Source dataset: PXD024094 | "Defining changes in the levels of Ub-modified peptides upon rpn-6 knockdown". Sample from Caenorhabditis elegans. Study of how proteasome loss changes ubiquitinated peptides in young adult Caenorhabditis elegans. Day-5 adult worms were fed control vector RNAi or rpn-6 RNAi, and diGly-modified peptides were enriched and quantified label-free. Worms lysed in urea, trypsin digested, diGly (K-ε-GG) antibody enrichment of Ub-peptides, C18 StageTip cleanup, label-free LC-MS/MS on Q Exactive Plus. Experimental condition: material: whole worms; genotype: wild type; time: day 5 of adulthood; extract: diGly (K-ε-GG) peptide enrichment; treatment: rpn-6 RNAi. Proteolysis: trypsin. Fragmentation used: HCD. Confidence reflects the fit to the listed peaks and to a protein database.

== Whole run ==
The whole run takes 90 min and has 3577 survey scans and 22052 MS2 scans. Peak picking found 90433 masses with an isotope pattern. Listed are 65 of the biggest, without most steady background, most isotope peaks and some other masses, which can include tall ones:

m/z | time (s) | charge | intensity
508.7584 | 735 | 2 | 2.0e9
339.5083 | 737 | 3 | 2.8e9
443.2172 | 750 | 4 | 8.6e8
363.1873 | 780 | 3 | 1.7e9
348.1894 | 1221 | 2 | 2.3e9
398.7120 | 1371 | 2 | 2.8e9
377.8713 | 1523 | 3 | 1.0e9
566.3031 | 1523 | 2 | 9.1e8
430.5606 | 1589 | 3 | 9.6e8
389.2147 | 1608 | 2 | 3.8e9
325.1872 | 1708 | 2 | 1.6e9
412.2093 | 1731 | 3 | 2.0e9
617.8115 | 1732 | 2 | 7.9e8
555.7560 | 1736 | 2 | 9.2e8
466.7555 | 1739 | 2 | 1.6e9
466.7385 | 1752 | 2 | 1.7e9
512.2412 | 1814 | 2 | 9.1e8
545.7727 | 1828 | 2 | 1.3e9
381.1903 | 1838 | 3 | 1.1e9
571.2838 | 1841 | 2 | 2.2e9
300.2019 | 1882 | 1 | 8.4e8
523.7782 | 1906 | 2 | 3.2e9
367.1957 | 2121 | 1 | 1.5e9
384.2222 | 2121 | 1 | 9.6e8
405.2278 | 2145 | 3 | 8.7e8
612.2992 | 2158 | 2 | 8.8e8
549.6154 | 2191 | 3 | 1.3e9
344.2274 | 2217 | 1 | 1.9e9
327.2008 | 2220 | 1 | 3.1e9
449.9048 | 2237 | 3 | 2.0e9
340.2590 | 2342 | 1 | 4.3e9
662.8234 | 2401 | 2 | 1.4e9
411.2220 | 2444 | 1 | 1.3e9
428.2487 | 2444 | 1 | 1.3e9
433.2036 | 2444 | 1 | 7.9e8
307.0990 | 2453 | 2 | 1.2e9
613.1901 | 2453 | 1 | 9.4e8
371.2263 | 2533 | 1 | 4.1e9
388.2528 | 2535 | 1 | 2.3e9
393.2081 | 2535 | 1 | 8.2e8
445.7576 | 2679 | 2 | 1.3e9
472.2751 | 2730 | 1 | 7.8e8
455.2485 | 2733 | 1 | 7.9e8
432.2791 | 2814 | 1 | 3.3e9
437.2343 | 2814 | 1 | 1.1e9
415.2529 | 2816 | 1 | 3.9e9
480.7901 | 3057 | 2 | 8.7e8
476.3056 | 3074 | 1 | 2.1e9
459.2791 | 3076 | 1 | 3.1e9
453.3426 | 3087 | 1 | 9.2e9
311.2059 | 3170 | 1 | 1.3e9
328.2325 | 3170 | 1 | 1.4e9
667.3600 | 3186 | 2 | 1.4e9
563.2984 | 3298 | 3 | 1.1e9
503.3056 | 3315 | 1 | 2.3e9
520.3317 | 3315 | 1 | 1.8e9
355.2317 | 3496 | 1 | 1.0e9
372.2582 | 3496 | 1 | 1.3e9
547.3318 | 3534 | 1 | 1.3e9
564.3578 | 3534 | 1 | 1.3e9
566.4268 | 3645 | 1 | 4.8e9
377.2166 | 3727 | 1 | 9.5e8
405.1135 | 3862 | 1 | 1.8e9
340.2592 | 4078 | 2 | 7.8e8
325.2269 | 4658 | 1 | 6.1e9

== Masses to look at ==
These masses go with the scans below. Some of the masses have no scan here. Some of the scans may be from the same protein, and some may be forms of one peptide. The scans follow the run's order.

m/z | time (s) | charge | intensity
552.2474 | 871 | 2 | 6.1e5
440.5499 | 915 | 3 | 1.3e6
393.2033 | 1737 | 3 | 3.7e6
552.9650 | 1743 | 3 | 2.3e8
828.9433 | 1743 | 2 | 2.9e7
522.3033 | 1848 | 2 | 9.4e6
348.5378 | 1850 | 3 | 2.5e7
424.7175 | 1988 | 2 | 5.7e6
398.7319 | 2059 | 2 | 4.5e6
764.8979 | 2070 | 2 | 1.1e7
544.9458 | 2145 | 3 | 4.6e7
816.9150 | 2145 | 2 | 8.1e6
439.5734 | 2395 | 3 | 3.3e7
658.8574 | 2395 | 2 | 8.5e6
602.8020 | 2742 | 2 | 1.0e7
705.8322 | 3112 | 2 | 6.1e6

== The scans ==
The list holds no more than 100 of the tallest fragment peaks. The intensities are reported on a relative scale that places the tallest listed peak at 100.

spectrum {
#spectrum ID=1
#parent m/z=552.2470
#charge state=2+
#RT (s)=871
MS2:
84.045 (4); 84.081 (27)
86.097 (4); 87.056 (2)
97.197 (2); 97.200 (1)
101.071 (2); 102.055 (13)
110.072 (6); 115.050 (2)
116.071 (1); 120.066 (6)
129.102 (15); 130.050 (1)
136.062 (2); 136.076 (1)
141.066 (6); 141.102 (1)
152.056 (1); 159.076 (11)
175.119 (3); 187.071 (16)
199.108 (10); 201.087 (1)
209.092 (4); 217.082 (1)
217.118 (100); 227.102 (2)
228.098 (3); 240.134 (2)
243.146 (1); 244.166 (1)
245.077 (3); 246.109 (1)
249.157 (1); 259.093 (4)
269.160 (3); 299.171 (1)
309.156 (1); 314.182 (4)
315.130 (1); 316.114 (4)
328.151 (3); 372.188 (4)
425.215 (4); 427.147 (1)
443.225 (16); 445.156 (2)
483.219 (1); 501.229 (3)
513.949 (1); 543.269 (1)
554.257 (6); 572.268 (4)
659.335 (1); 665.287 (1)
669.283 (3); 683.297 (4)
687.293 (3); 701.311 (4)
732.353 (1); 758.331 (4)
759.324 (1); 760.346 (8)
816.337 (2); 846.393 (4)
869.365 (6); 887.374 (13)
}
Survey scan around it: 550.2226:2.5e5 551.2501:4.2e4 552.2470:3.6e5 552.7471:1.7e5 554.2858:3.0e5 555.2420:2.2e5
Annotation: y1 +T (120.07), y2 +P (217.12), y5 +K[+114.0429]AE (659.34), b2 +AD (187.07), b3 +E (316.11), b4 +E (445.16), b5 +K[+114.0429] (687.29), b6 +A (758.33), b7 +E (887.37), y1-H2O (102.06), y2-H2O (199.11), y3-H2O (328.15), b4-H2O (427.15), b5-H2O (669.28), b7-H2O (869.37), a2 (159.08), internal-AE (201.09), internal-EP-H2O (209.09), internal-DE-CO (217.08), internal-EP (227.10), internal-DE (245.08), internal-EE (259.09), internal-K[+114.0429]A (314.18), internal-EK[+114.0429] (372.19), internal-EK[+114.0429]A-H2O (425.22), internal-EK[+114.0429]A (443.23), internal-EEK[+114.0429]-H2O (483.22), internal-EEK[+114.0429] (501.23), internal-EEK[+114.0429]A (572.27), immonium E-H2O (84.05)
Plausible peptides:
1. ADEEK[+114.0429]AEPT (secure)
Protein: CCAAT/enhancer-binding protein homolog 1 (cebp-1, Q18909)

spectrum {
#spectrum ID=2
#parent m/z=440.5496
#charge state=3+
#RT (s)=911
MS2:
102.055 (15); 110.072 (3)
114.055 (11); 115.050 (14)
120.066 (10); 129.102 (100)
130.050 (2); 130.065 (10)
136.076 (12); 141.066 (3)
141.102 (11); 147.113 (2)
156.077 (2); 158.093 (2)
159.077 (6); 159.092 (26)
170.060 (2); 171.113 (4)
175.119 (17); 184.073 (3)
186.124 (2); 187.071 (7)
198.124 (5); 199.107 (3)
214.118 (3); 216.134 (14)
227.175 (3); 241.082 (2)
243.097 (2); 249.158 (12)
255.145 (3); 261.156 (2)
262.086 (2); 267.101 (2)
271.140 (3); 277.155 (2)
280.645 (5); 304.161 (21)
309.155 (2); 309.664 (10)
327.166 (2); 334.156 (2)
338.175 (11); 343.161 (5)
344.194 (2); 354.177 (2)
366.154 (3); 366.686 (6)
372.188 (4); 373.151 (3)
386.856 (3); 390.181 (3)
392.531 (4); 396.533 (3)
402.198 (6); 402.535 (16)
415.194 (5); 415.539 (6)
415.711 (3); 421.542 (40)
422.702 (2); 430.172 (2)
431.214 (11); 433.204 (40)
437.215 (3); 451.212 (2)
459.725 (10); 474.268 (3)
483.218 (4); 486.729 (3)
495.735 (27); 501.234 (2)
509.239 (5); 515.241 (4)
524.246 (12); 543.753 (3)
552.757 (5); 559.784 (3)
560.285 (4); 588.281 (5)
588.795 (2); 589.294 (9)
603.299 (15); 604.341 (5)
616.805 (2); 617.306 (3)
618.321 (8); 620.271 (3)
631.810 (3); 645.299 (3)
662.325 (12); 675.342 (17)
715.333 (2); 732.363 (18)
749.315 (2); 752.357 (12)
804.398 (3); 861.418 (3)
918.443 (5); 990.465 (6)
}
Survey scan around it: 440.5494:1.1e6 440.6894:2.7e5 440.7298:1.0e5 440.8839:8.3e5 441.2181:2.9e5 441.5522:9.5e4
Annotation: y1 +R (175.12), y2 +E (304.16), y3 +E (433.20), y4 +K[+114.0429] (675.34), y4²⁺ (338.18), y5 +G (732.36), y5²⁺ (366.69), y6 +W (918.44), y6²⁺ (459.73), b4 (402.20), b5 +W (588.28), b6 +G (645.30), y1-NH3 (158.09), y3-H2O (415.19), y5-NH3 (715.33), y6-NH3²⁺ (451.21), a5 (560.29), a6 (617.31), internal-K[+114.0429]EE-H2O (483.22), internal-K[+114.0429]EE (501.23), immonium E (102.06), immonium W (159.09)
Plausible peptides:
1. TSNVWGK[+114.0429]EER (secure)
Protein: Galectin (lec-5, G5EFI4)

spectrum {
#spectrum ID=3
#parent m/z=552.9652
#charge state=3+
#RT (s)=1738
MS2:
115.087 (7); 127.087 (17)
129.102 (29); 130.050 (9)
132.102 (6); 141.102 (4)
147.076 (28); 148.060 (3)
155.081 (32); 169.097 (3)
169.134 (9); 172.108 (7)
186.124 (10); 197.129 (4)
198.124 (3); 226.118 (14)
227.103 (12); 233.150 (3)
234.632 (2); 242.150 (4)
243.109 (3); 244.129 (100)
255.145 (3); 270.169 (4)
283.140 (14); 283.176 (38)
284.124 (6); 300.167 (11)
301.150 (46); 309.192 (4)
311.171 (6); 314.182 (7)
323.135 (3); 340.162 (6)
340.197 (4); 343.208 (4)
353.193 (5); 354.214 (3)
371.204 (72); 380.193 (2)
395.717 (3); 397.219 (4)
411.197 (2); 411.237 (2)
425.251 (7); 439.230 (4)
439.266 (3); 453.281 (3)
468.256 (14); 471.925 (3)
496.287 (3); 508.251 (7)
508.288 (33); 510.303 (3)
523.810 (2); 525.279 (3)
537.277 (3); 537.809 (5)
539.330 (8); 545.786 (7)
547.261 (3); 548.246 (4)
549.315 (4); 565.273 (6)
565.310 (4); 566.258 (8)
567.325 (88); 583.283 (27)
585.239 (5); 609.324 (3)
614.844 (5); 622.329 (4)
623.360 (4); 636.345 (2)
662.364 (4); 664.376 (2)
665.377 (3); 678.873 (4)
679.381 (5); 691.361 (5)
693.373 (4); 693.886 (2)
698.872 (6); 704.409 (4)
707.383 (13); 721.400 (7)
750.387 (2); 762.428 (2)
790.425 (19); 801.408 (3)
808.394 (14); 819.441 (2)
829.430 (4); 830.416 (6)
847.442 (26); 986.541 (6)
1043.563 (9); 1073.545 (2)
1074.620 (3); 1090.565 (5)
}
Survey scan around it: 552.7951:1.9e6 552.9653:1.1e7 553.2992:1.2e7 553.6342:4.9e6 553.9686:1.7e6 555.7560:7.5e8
Annotation: y1 +Q (147.08), y2 +P (244.13), y3 +G (301.15), y6 +PGQ (583.28), y9 +PGA (808.39), y12 +PGK (1090.57), y12²⁺ (545.79), b2 +K[+114.0429]G (300.17), b3 +A (371.20), b4 +P (468.26), b4²⁺ (234.63), b5 +V (567.33), b6 +P (664.38), b7 +G (721.40), b8²⁺ +K (425.25), b11²⁺ +PGA (537.81), b13²⁺ +PG (614.84), b14²⁺ +Q (678.87), b15²⁺ +G (707.38), y1-NH3 (130.05), y2-NH3 (227.10), y3-NH3 (284.12), y4-H2O (411.20), y6-NH3 (566.26), y12-NH3 (1073.55), y12-NH3²⁺ (537.28), b2-NH3 (283.14), b3-H2O (353.19), b4-NH3²⁺ (226.12), b5-H2O (549.32), b10-NH3 (986.54), b15-NH3²⁺ (698.87), a3 (343.21), a5 (539.33), internal-PG-CO (127.09), internal-AP-CO (141.10), internal-PG (155.08), internal-AP (169.10), internal-PV-CO (169.13), internal-GK (186.12), internal-PV (197.13), internal-GQG (243.11), internal-PGK (283.18), internal-PGQG (340.16), internal-GKPG (340.20), internal-KPGA (354.21), internal-PGAPG (380.19), internal-PGAPGQ (508.25), internal-PGKPGA (508.29)
Plausible peptides:
1. K[+114.0429]GAPVPGKPGAPGQGPQ (secure)
Protein: Histone H2A.V (htz-1, Q27511)

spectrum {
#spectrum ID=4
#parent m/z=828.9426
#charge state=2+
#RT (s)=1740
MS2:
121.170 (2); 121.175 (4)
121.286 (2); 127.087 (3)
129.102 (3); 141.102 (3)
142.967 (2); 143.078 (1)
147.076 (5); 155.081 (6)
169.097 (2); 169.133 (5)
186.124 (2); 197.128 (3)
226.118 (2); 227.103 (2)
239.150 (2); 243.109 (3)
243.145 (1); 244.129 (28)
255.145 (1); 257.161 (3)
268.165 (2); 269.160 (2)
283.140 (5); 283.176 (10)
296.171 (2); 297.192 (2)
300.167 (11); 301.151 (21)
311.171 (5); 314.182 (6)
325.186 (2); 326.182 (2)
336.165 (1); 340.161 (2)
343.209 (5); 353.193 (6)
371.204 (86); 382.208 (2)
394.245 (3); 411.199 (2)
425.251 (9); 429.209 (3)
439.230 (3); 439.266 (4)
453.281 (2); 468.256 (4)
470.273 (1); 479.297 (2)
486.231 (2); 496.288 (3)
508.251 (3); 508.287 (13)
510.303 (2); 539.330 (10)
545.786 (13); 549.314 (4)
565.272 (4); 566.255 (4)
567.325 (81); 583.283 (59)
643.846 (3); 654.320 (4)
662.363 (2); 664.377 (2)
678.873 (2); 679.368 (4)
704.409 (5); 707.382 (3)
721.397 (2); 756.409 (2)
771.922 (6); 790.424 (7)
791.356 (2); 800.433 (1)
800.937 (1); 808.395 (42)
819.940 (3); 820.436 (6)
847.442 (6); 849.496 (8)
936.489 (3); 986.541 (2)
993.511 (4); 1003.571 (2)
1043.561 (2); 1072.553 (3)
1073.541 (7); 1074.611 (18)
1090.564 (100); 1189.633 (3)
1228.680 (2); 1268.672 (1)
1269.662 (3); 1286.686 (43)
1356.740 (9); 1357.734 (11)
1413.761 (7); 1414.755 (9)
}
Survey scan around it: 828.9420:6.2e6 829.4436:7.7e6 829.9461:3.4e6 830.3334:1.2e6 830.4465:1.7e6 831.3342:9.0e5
The same neutral mass as scan 3, in a different charge state and at about the same time. Shared peaks include that scan's b15²⁺, y1, y2, y3, y6, y9, y12 and y12²⁺.
Annotation: y1 +Q (147.08), y2 +P (244.13), y3 +G (301.15), y4 +Q (429.21), y5 +G (486.23), y6 +P (583.28), y7 +A (654.32), y9 +PG (808.40), y10 +K (936.49), y11 +G (993.51), y12 +P (1090.56), y12²⁺ (545.79), y13 +V (1189.63), y14 +P (1286.69), y14²⁺ (643.85), y15 +A (1357.73), y15²⁺ (679.37), y16 +G (1414.76), b2 +K[+114.0429]G (300.17), b3 +A (371.20), b4 +P (468.26), b5 +V (567.33), b6 +P (664.38), b7 +G (721.40), b8 +K (849.50), b8²⁺ (425.25), b10 +PG (1003.57), b11 +A (1074.61), b13 +PG (1228.68), b14 +Q (1356.74), b14²⁺ (678.87), b15 +G (1413.76), b15²⁺ (707.38), y2-H2O (226.12), y2-NH3 (227.10), y4-H2O (411.20), y6-NH3 (566.26), y12-NH3 (1073.54), y14-NH3 (1269.66), b2-NH3 (283.14), b3-H2O (353.19), b5-H2O (549.31), b10-NH3 (986.54), a3 (343.21), a5 (539.33), prec-H2O²⁺ (819.94), prec-NH3²⁺ (820.44), internal-PG-CO (127.09), internal-AP-CO (141.10), internal-PG (155.08), internal-AP (169.10), internal-PV-CO (169.13), internal-GK (186.12), internal-PV (197.13), internal-GQG (243.11), internal-APV (268.17), internal-PGK (283.18), internal-GAPV (325.19), internal-PGQG (340.16), internal-PVPGK (479.30), internal-PGAPGQ (508.25), internal-PGKPGA (508.29)
Plausible peptides:
1. K[+114.0429]GAPVPGKPGAPGQGPQ (secure)
Protein: Histone H2A.V (htz-1, Q27511)

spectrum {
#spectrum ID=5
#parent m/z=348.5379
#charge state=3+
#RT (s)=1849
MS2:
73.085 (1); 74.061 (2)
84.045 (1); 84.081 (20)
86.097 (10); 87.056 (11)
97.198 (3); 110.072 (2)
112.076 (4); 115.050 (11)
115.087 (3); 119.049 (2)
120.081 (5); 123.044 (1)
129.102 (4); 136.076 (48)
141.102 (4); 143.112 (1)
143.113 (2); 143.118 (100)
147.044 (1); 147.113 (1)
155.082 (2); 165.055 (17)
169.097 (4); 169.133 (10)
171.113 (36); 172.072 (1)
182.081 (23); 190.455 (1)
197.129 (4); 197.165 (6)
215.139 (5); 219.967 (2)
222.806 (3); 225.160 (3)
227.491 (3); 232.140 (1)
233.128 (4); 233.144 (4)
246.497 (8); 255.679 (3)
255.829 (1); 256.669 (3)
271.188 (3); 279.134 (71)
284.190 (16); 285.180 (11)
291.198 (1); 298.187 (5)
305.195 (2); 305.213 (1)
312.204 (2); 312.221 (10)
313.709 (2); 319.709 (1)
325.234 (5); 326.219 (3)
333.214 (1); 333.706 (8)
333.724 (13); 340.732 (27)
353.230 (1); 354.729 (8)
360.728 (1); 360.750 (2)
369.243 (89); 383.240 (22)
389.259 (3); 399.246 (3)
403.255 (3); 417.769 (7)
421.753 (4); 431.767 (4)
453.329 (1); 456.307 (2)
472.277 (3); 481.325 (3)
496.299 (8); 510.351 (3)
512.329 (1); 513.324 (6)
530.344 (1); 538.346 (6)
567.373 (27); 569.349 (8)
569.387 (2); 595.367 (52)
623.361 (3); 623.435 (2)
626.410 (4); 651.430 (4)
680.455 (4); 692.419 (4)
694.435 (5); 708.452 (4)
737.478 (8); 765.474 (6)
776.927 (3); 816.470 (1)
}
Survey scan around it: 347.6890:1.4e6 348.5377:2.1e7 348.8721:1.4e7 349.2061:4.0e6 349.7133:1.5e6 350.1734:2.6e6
Annotation: y1 +Y (182.08), y2 +P (279.13), b2 +AV (171.11), b4 +K[+114.0429]R (569.35), b4²⁺ (285.18), b5²⁺ +P (333.71), b6 +V (765.47), b6²⁺ (383.24), b7²⁺ +P (431.77), a2 (143.12), a6 (737.48), internal-RPV (353.23), internal-K[+114.0429]RP (496.30), internal-VK[+114.0429]RP (595.37), immonium Y (136.08)
Plausible peptides:
1. AVK[+114.0429]RPVPY (probable)
Protein: CCAAT/enhancer-binding protein homolog 1 (cebp-1, Q18909)

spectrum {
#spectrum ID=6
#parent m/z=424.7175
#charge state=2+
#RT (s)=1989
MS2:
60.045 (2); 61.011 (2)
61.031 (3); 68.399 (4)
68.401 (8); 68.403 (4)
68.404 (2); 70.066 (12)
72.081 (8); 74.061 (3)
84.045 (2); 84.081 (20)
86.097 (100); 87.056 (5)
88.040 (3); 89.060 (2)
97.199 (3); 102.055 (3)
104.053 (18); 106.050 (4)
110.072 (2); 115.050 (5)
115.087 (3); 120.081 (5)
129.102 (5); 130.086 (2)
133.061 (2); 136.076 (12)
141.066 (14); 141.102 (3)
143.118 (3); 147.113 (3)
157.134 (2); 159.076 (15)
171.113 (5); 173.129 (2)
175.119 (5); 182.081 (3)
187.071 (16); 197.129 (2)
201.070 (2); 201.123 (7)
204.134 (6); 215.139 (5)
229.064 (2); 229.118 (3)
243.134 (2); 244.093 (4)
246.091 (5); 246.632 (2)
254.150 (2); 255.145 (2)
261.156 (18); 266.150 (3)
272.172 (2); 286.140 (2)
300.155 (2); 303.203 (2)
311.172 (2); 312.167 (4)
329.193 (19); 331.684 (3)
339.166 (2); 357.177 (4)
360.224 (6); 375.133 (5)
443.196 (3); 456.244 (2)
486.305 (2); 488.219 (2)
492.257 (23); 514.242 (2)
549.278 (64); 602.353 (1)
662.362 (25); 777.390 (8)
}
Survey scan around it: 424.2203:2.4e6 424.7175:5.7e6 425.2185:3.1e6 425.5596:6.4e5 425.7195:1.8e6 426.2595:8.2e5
Annotation: y1 +R (175.12), y2 +P (272.17), y3 +G (329.19), y4 +Y (492.26), y4²⁺ (246.63), y5 +G (549.28), y6 +L (662.36), y6²⁺ (331.68), y7 +D (777.39), b2 +AD (187.07), b3 +L (300.16), b4 +G (357.18), y2-NH3 (255.15), y3-NH3 (312.17), b4-H2O (339.17), a2 (159.08), internal-LG-CO (143.12), internal-LG (171.11), internal-DL-CO (201.12), internal-DL (229.12), internal-DLG (286.14), immonium P (70.07), immonium L/I (86.10), immonium D (88.04), immonium Y (136.08)
Plausible peptides:
1. ADLGYGPR (secure)
Protein: peptidylprolyl isomerase (FKBP-2, Q27462)

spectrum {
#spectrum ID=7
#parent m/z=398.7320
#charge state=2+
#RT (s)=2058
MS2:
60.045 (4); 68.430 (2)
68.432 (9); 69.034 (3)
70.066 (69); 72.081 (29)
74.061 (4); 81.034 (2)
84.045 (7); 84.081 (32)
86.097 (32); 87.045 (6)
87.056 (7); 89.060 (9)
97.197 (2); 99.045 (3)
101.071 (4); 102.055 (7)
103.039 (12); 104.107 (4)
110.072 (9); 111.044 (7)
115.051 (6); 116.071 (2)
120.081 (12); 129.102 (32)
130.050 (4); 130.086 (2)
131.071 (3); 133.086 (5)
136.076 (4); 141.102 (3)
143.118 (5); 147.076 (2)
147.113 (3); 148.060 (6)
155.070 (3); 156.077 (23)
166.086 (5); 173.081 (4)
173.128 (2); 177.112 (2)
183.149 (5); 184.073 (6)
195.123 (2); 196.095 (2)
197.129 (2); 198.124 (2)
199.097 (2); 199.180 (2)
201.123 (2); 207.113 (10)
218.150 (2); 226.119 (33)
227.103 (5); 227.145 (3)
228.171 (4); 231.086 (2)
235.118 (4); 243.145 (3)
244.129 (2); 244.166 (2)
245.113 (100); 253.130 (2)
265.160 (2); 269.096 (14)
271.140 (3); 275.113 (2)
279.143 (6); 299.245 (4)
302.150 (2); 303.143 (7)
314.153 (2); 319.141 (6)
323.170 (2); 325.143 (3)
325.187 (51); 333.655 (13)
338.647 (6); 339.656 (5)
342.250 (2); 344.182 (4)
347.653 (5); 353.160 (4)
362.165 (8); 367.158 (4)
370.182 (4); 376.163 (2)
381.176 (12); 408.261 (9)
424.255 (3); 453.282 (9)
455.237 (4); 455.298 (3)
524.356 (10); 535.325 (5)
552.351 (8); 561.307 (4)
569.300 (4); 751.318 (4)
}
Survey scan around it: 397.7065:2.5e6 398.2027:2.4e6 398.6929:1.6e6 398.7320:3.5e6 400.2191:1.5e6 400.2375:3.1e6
Annotation: y1 +E (148.06), y2 +P (245.11), y3 +V (344.18), b2 +KV (228.17), b4 +PQ (453.28), b4²⁺ (227.15), b5 +V (552.35), y1-H2O (130.05), y2-H2O (227.10), b5-NH3 (535.33), a5 (524.36), internal-VPQ (325.19), internal-VPQV (424.26), immonium P (70.07), immonium V (72.08), immonium E-H2O (84.05), immonium K-NH3 (84.08), immonium Q (101.07), immonium E (102.06)
Plausible peptides:
1. KVPQVPE (favoured)
Protein: Large ribosomal subunit protein uL30 (rpl-7, O01802), if the peptide is right

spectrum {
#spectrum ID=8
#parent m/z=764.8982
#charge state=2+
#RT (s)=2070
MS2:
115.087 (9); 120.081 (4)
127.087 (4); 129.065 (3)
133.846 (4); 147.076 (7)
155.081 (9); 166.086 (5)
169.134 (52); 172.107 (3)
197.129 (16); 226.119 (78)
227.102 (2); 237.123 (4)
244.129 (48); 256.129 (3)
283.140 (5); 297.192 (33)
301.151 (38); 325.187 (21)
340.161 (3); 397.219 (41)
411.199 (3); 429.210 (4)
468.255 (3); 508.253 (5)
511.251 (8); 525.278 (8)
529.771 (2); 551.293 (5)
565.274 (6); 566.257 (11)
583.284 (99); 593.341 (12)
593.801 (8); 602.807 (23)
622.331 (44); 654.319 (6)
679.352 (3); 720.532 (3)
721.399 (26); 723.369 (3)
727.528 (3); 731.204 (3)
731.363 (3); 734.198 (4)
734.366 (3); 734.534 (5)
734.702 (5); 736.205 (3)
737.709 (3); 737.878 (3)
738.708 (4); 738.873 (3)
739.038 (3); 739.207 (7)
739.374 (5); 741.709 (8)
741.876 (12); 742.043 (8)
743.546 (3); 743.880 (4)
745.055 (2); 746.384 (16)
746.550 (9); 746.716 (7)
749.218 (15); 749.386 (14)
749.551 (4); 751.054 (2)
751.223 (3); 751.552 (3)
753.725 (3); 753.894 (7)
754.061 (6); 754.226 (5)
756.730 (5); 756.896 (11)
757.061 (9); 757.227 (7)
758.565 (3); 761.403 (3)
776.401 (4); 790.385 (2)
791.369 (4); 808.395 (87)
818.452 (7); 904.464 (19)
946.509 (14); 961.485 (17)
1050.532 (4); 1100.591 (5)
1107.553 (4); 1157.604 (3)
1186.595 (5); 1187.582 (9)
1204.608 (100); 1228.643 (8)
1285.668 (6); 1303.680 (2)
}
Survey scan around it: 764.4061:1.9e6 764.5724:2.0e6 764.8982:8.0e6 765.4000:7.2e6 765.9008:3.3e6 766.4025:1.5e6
Against scan 4, the neutral mass is about 128.09 Da lighter. The peaks in common include scan 4's y1, y2, y3, y4, y6, y7 and y9. Shifted by that mass: that scan's b8 to 721.40 (b7 here), b11 to 946.51 (b10 here), b13 to 1100.59 (b12 here), b14 to 1228.64 (b13 here), b15 to 1285.67 (b14 here).
Annotation: y1 +Q (147.08), y2 +P (244.13), y3 +G (301.15), y4 +Q (429.21), y6 +PG (583.28), y7 +A (654.32), y9 +PG (808.40), y10 +K[+114.0429] (1050.53), y11 +G (1107.55), y12 +P (1204.61), y12²⁺ (602.81), y13 +V (1303.68), b2 +GA (129.07), b3 +P (226.12), b4 +V (325.19), b7 +PGK[+114.0429] (721.40), b8 +P (818.45), b10 +GA (946.51), b12 +PG (1100.59), b13 +Q (1228.64), b14 +G (1285.67), y2-NH3 (227.10), y3-H2O (283.14), y4-H2O (411.20), y6-NH3 (566.26), y9-NH3 (791.37), y12-NH3 (1187.58), a4 (297.19), internal-PG-CO (127.09), internal-PG (155.08), internal-PV-CO (169.13), internal-PV (197.13), internal-PGQG (340.16), internal-PGK[+114.0429] (397.22), internal-K[+114.0429]PGA (468.26), internal-PGAPGQ (508.25), internal-PGK[+114.0429]PG (551.29), internal-PVPGK[+114.0429] (593.34), internal-PGK[+114.0429]PGA (622.33)
Plausible peptides:
1. GAPVPGK[+114.0429]PGAPGQGPQ (secure)
Protein: Histone H2A.V (htz-1, Q27511)

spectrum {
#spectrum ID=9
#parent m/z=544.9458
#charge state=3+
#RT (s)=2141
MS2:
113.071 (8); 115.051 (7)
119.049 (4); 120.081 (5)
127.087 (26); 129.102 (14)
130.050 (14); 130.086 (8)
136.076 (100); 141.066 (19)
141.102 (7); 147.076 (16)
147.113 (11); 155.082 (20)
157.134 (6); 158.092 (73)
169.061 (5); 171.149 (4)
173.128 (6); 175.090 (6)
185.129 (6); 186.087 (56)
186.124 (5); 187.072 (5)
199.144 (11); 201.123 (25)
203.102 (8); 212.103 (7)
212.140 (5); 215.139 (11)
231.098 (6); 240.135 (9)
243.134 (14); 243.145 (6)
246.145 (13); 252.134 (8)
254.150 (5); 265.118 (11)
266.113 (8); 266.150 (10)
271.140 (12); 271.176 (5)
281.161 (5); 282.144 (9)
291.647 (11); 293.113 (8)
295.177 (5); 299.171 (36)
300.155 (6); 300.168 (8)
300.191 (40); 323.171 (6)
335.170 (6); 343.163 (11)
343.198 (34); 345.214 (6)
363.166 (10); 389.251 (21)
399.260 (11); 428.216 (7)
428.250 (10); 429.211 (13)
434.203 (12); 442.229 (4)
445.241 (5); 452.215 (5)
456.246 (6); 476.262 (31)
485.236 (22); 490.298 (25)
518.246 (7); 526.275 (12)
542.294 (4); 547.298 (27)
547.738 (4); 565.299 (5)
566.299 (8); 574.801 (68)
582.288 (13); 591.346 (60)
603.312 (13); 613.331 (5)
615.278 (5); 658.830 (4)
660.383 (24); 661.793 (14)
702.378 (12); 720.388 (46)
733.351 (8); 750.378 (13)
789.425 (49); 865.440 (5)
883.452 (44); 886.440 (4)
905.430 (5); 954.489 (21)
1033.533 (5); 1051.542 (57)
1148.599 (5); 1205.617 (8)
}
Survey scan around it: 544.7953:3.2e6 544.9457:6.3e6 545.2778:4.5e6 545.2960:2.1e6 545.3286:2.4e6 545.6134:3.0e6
Annotation: y1 +K (147.11), y2 +K[+114.0429] (389.25), y3 +T (490.30), y4 +T (591.35), y5 +E (720.39), y6 +Y (883.45), y6²⁺ (442.23), y7 +A (954.49), y8 +P (1051.54), y8²⁺ (526.28), y9 +P (1148.60), y9²⁺ (574.80), y10 +G (1205.62), y10²⁺ (603.31), b2 +NA (186.09), b3 +L (299.17), b4 +E (428.22), b5 +G (485.24), b6 +P (582.29), b8 +PA (750.38), y1-H2O (129.10), y1-NH3 (130.09), y5-H2O (702.38), y6-H2O (865.44), y8-H2O (1033.53), y11-H2O²⁺ (658.83), b2-NH3 (169.06), b3-H2O (281.16), b3-NH3 (282.14), b8-NH3 (733.35), a2 (158.09), a3 (271.18), internal-GP-CO (127.09), internal-GP (155.08), internal-AL-CO (157.13), internal-AL (185.13), internal-EG (187.07), internal-TT (203.10), internal-LE-CO (215.14), internal-ET (231.10), internal-LE (243.13), internal-GPP (252.13), internal-YE-CO (265.12), internal-PPA (266.15), internal-YE (293.11), internal-LEG (300.16), internal-GPPA (323.17), internal-PPAY (429.21), internal-TTK[+114.0429] (445.24), immonium Y (136.08)
Plausible peptides:
1. NALEGPPAYETTK[+114.0429]K (secure)
Protein: Protein containing ALS2cr12 (ALS2CR12) signature (ddn-1, Q95Q93)

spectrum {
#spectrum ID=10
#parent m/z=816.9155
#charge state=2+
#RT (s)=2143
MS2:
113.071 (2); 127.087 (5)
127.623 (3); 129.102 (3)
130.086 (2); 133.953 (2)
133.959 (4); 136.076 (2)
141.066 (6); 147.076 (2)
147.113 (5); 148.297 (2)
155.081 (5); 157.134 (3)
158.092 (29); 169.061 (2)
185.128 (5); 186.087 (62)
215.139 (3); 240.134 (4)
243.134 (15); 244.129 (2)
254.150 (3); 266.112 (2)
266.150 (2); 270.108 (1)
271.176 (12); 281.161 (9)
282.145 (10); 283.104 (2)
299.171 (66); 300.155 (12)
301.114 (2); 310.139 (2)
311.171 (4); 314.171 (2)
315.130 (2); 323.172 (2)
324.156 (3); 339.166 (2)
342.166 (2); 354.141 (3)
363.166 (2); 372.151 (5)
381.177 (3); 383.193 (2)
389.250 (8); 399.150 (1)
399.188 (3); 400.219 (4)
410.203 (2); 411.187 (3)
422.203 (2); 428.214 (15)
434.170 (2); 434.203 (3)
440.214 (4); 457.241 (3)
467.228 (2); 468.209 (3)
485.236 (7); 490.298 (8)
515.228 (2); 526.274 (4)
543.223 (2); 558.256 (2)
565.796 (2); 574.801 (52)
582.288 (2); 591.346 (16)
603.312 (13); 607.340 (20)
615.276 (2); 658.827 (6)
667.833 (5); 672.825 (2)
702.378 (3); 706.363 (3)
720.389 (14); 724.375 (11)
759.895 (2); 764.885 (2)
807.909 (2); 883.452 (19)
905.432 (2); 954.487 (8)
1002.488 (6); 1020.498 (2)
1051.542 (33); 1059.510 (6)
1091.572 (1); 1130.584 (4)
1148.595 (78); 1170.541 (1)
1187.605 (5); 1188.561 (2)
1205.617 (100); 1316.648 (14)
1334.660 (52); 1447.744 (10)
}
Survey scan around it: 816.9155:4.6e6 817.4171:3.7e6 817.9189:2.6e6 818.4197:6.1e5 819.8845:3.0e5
The same neutral mass as scan 9, at another charge and at about the same time. Recurring here: scan 9's y6, y7, y8, y8²⁺, y9, y9²⁺, y10 and y10²⁺.
Annotation: y1 +K (147.11), y2 +K[+114.0429] (389.25), y3 +T (490.30), y4 +T (591.35), y5 +E (720.39), y6 +Y (883.45), y7 +A (954.49), y8 +P (1051.54), y8²⁺ (526.27), y9 +P (1148.60), y9²⁺ (574.80), y10 +G (1205.62), y10²⁺ (603.31), y11 +E (1334.66), y11²⁺ (667.83), y12 +L (1447.74), y12²⁺ (724.38), y13²⁺ +A (759.90), b2 +NA (186.09), b3 +L (299.17), b4 +E (428.21), b5 +G (485.24), b6 +P (582.29), y1-H2O (129.10), y1-NH3 (130.09), y5-H2O (702.38), y9-H2O (1130.58), y9-H2O²⁺ (565.80), y10-H2O (1187.61), y11-H2O (1316.65), y11-H2O²⁺ (658.83), b2-NH3 (169.06), b3-H2O (281.16), b3-NH3 (282.15), b4-H2O (410.20), b4-NH3 (411.19), b5-H2O (467.23), b5-NH3 (468.21), a2 (158.09), a3 (271.18), a4 (400.22), a5 (457.24), prec-H2O²⁺ (807.91), internal-GP-CO (127.09), internal-GP (155.08), internal-AL-CO (157.13), internal-AL (185.13), internal-LE-CO (215.14), internal-LE (243.13), internal-PPA (266.15), internal-LEG (300.16), internal-ALE (314.17), internal-GPPA (323.17), internal-EGPP (381.18), internal-PPAYE (558.26), immonium Y (136.08)
Plausible peptides:
1. NALEGPPAYETTK[+114.0429]K (secure)
Protein: Protein containing ALS2cr12 (ALS2CR12) signature (ddn-1, Q95Q93)

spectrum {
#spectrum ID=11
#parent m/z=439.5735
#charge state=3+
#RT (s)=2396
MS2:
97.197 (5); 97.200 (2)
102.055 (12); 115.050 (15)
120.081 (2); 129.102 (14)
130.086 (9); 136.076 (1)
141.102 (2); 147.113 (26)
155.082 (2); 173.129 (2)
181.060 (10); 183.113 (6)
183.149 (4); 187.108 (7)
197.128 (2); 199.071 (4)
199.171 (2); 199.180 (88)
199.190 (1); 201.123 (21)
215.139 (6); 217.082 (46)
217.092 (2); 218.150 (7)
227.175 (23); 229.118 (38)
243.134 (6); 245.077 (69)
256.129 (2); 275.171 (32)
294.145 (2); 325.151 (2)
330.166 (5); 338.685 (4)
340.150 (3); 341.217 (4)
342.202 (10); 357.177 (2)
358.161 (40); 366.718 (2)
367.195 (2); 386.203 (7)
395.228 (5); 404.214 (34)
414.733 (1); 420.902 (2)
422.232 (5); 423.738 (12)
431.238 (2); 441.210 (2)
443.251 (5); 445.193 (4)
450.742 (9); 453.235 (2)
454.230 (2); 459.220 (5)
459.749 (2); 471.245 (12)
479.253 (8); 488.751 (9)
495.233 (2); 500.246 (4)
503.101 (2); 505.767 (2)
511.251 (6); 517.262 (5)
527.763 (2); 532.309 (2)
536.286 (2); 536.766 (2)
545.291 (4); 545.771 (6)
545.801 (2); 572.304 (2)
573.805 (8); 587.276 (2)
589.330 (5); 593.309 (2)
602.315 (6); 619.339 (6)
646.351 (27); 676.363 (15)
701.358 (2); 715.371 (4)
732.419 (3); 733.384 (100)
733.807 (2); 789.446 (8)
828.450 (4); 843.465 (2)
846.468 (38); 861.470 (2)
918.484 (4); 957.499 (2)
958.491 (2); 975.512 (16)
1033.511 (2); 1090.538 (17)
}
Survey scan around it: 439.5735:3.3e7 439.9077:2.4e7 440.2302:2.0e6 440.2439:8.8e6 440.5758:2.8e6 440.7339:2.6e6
Annotation: y1 +K (147.11), y2 +A (218.15), y3 +G (275.17), y4 +E (404.21), y5 +K[+114.0429] (646.35), y6 +S (733.38), y6²⁺ (367.20), y7 +L (846.47), y7²⁺ (423.74), y8 +E (975.51), y9 +D (1090.54), y9²⁺ (545.77), y10²⁺ +L (602.32), b2 +IL (227.18), b3 +D (342.20), b4 +E (471.25), y1-H2O (129.10), y1-NH3 (130.09), y2-NH3 (201.12), y4-H2O (386.20), y6-H2O (715.37), y7-H2O (828.45), y7-H2O²⁺ (414.73), y8-H2O (957.50), y8-NH3 (958.49), y8-H2O²⁺ (479.25), y9-H2O²⁺ (536.77), y10-H2O²⁺ (593.31), b4-H2O (453.24), a2 (199.18), a4 (443.25), internal-EL-CO (215.14), internal-DE-CO (217.08), internal-LD (229.12), internal-EL (243.13), internal-DE (245.08), internal-ELS (330.17), internal-LDE-H2O (340.15), internal-LDE (358.16), internal-SK[+114.0429]E-H2O (441.21), internal-DELS (445.19), internal-SK[+114.0429]E (459.22), internal-K[+114.0429]EGA (500.25), internal-ELSK[+114.0429] (572.30), immonium E (102.06)
Plausible peptides:
1. ILDELSK[+114.0429]EGAK (secure)
Protein: p-GlycoProtein related (pgp-6, Q22656)

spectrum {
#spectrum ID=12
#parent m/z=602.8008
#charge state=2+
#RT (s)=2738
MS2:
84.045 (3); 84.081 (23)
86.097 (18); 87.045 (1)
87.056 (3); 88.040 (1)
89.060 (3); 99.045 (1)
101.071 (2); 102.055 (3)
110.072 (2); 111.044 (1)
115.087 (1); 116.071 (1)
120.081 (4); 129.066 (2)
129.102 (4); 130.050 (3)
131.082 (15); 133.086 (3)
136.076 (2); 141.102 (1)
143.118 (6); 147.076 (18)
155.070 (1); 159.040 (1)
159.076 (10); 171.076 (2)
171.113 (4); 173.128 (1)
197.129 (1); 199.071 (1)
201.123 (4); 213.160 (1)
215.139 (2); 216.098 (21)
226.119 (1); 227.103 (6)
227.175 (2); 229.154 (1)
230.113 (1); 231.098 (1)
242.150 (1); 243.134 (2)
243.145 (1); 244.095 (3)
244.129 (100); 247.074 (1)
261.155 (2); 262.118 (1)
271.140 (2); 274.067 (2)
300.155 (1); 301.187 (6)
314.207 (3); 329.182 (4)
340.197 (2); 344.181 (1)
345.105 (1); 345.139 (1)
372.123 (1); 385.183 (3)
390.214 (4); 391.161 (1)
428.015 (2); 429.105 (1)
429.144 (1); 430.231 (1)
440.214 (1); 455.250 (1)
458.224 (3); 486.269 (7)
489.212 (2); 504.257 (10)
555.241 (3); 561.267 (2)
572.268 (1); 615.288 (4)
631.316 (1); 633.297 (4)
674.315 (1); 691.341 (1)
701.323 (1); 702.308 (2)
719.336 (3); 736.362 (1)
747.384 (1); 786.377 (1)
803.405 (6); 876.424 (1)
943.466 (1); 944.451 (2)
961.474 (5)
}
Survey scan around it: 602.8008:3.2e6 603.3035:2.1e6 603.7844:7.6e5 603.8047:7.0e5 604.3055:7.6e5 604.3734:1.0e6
Annotation: y1 +Q (147.08), y2 +P (244.13), y3 +K[+114.0429] (486.27), y5 +NF (747.38), y6 +E (876.42), b2 +SA (159.08), b3 +G (216.10), b4 +L (329.18), b5 +E (458.22), b6 +N (572.27), b7 +F (719.34), b8 +K[+114.0429] (961.47), y1-H2O (129.07), y1-NH3 (130.05), y2-H2O (226.12), y2-NH3 (227.10), b5-H2O (440.21), b6-NH3 (555.24), b7-H2O (701.32), b7-NH3 (702.31), b8-H2O (943.47), b8-NH3 (944.45), a2 (131.08), a4 (301.19), a5 (430.23), a7 (691.34), internal-GL-CO (143.12), internal-GL (171.11), internal-LE-CO (215.14), internal-AGL (242.15), internal-LE (243.13), internal-EN (244.10), internal-NF (262.12), internal-GLE (300.16), internal-K[+114.0429]P (340.20), internal-FK[+114.0429] (390.21), internal-ENF (391.16), internal-NFK[+114.0429] (504.26), internal-ENFK[+114.0429] (633.30), immonium E-H2O (84.05), immonium L/I (86.10), immonium N (87.06), immonium Q (101.07), immonium E (102.06), immonium F (120.08)
Plausible peptides:
1. SAGLENFK[+114.0429]PQ (secure)
Protein: CCAAT/enhancer-binding protein homolog 1 (cebp-1, Q18909)

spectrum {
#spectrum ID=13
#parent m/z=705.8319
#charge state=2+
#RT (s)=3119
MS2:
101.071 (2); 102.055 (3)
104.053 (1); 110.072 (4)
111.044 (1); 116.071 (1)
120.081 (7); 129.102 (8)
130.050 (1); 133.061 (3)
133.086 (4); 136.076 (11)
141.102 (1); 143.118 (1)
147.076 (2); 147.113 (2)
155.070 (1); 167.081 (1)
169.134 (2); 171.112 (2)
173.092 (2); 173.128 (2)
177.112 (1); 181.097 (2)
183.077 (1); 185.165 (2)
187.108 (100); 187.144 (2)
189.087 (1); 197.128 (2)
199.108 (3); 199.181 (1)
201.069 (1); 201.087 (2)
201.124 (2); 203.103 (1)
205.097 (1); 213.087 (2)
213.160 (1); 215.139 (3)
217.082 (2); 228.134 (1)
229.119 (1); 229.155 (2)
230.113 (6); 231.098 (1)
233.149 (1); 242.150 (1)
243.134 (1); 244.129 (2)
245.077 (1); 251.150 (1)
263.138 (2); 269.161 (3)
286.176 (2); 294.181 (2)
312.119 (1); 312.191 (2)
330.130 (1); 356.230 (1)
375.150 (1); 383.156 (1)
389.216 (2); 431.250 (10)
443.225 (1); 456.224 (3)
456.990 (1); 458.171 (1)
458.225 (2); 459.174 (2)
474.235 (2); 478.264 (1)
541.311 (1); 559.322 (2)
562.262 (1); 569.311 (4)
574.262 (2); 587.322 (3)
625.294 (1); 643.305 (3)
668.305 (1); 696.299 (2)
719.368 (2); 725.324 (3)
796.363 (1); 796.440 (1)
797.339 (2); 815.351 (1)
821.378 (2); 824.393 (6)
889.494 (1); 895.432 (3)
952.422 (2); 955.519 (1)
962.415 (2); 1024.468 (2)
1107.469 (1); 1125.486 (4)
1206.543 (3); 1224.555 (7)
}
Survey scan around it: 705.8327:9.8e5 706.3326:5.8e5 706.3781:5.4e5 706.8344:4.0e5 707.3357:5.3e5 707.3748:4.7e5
Annotation: y2 +PA (187.11), y3 +V (286.18), b2 +EA (201.09), b3 +E (330.13), b5 +AK[+114.0429] (643.31), b7 +GD (815.35), b8 +F (962.42), b9 +Y (1125.49), b10 +V (1224.56), b2-H2O (183.08), b3-H2O (312.12), b4-H2O (383.16), b5-H2O (625.29), b7-H2O (797.34), b9-H2O (1107.47), b10-H2O (1206.54), a1 (102.06), a2 (173.09), internal-VP-CO (169.13), internal-VP (197.13), internal-YV (263.14), internal-EAK[+114.0429] (443.23), internal-K[+114.0429]GDF (562.26), immonium F (120.08), immonium Y (136.08)
Plausible peptides:
1. EAEAK[+114.0429]GDFYVPA (secure)
Protein: Large ribosomal subunit protein uL30 (rpl-7, O01802)

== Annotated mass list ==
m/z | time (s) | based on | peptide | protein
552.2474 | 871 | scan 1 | ADEEK[+114.0429]AEPT | cebp-1
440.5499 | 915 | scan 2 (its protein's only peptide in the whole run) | TSNVWGK[+114.0429]EER | lec-5 (rests on one peptide)
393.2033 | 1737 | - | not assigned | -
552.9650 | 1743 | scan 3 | K[+114.0429]GAPVPGKPGAPGQGPQ | htz-1
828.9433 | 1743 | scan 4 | K[+114.0429]GAPVPGKPGAPGQGPQ | htz-1
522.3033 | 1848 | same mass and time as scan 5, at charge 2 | AVK[+114.0429]RPVPY | cebp-1
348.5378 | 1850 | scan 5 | AVK[+114.0429]RPVPY | cebp-1
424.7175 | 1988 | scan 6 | ADLGYGPR | FKBP-2
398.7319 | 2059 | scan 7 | KVPQVPE (uncertain) | rpl-7, if the peptide is right
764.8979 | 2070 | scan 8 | GAPVPGK[+114.0429]PGAPGQGPQ | htz-1
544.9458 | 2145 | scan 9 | NALEGPPAYETTK[+114.0429]K | ddn-1
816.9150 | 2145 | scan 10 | NALEGPPAYETTK[+114.0429]K | ddn-1
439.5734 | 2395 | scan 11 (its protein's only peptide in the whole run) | ILDELSK[+114.0429]EGAK | pgp-6 (rests on one peptide)
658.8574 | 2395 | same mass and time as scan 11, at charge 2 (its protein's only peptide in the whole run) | ILDELSK[+114.0429]EGAK | pgp-6 (rests on one peptide)
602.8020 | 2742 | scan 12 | SAGLENFK[+114.0429]PQ | cebp-1
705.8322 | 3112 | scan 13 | EAEAK[+114.0429]GDFYVPA | rpl-7

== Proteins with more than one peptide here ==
- Scans 1, 5 and 12: 3 peptides of CCAAT/enhancer-binding protein homolog 1 (cebp-1, Q18909). These scans cover residues 166-173, 208-217 and 227-235 of its 319 residues.
- Scans 3, 4 and 8: 2 peptides of Histone H2A.V (htz-1, Q27511). These scans cover residues 124-140 of its 140 residues.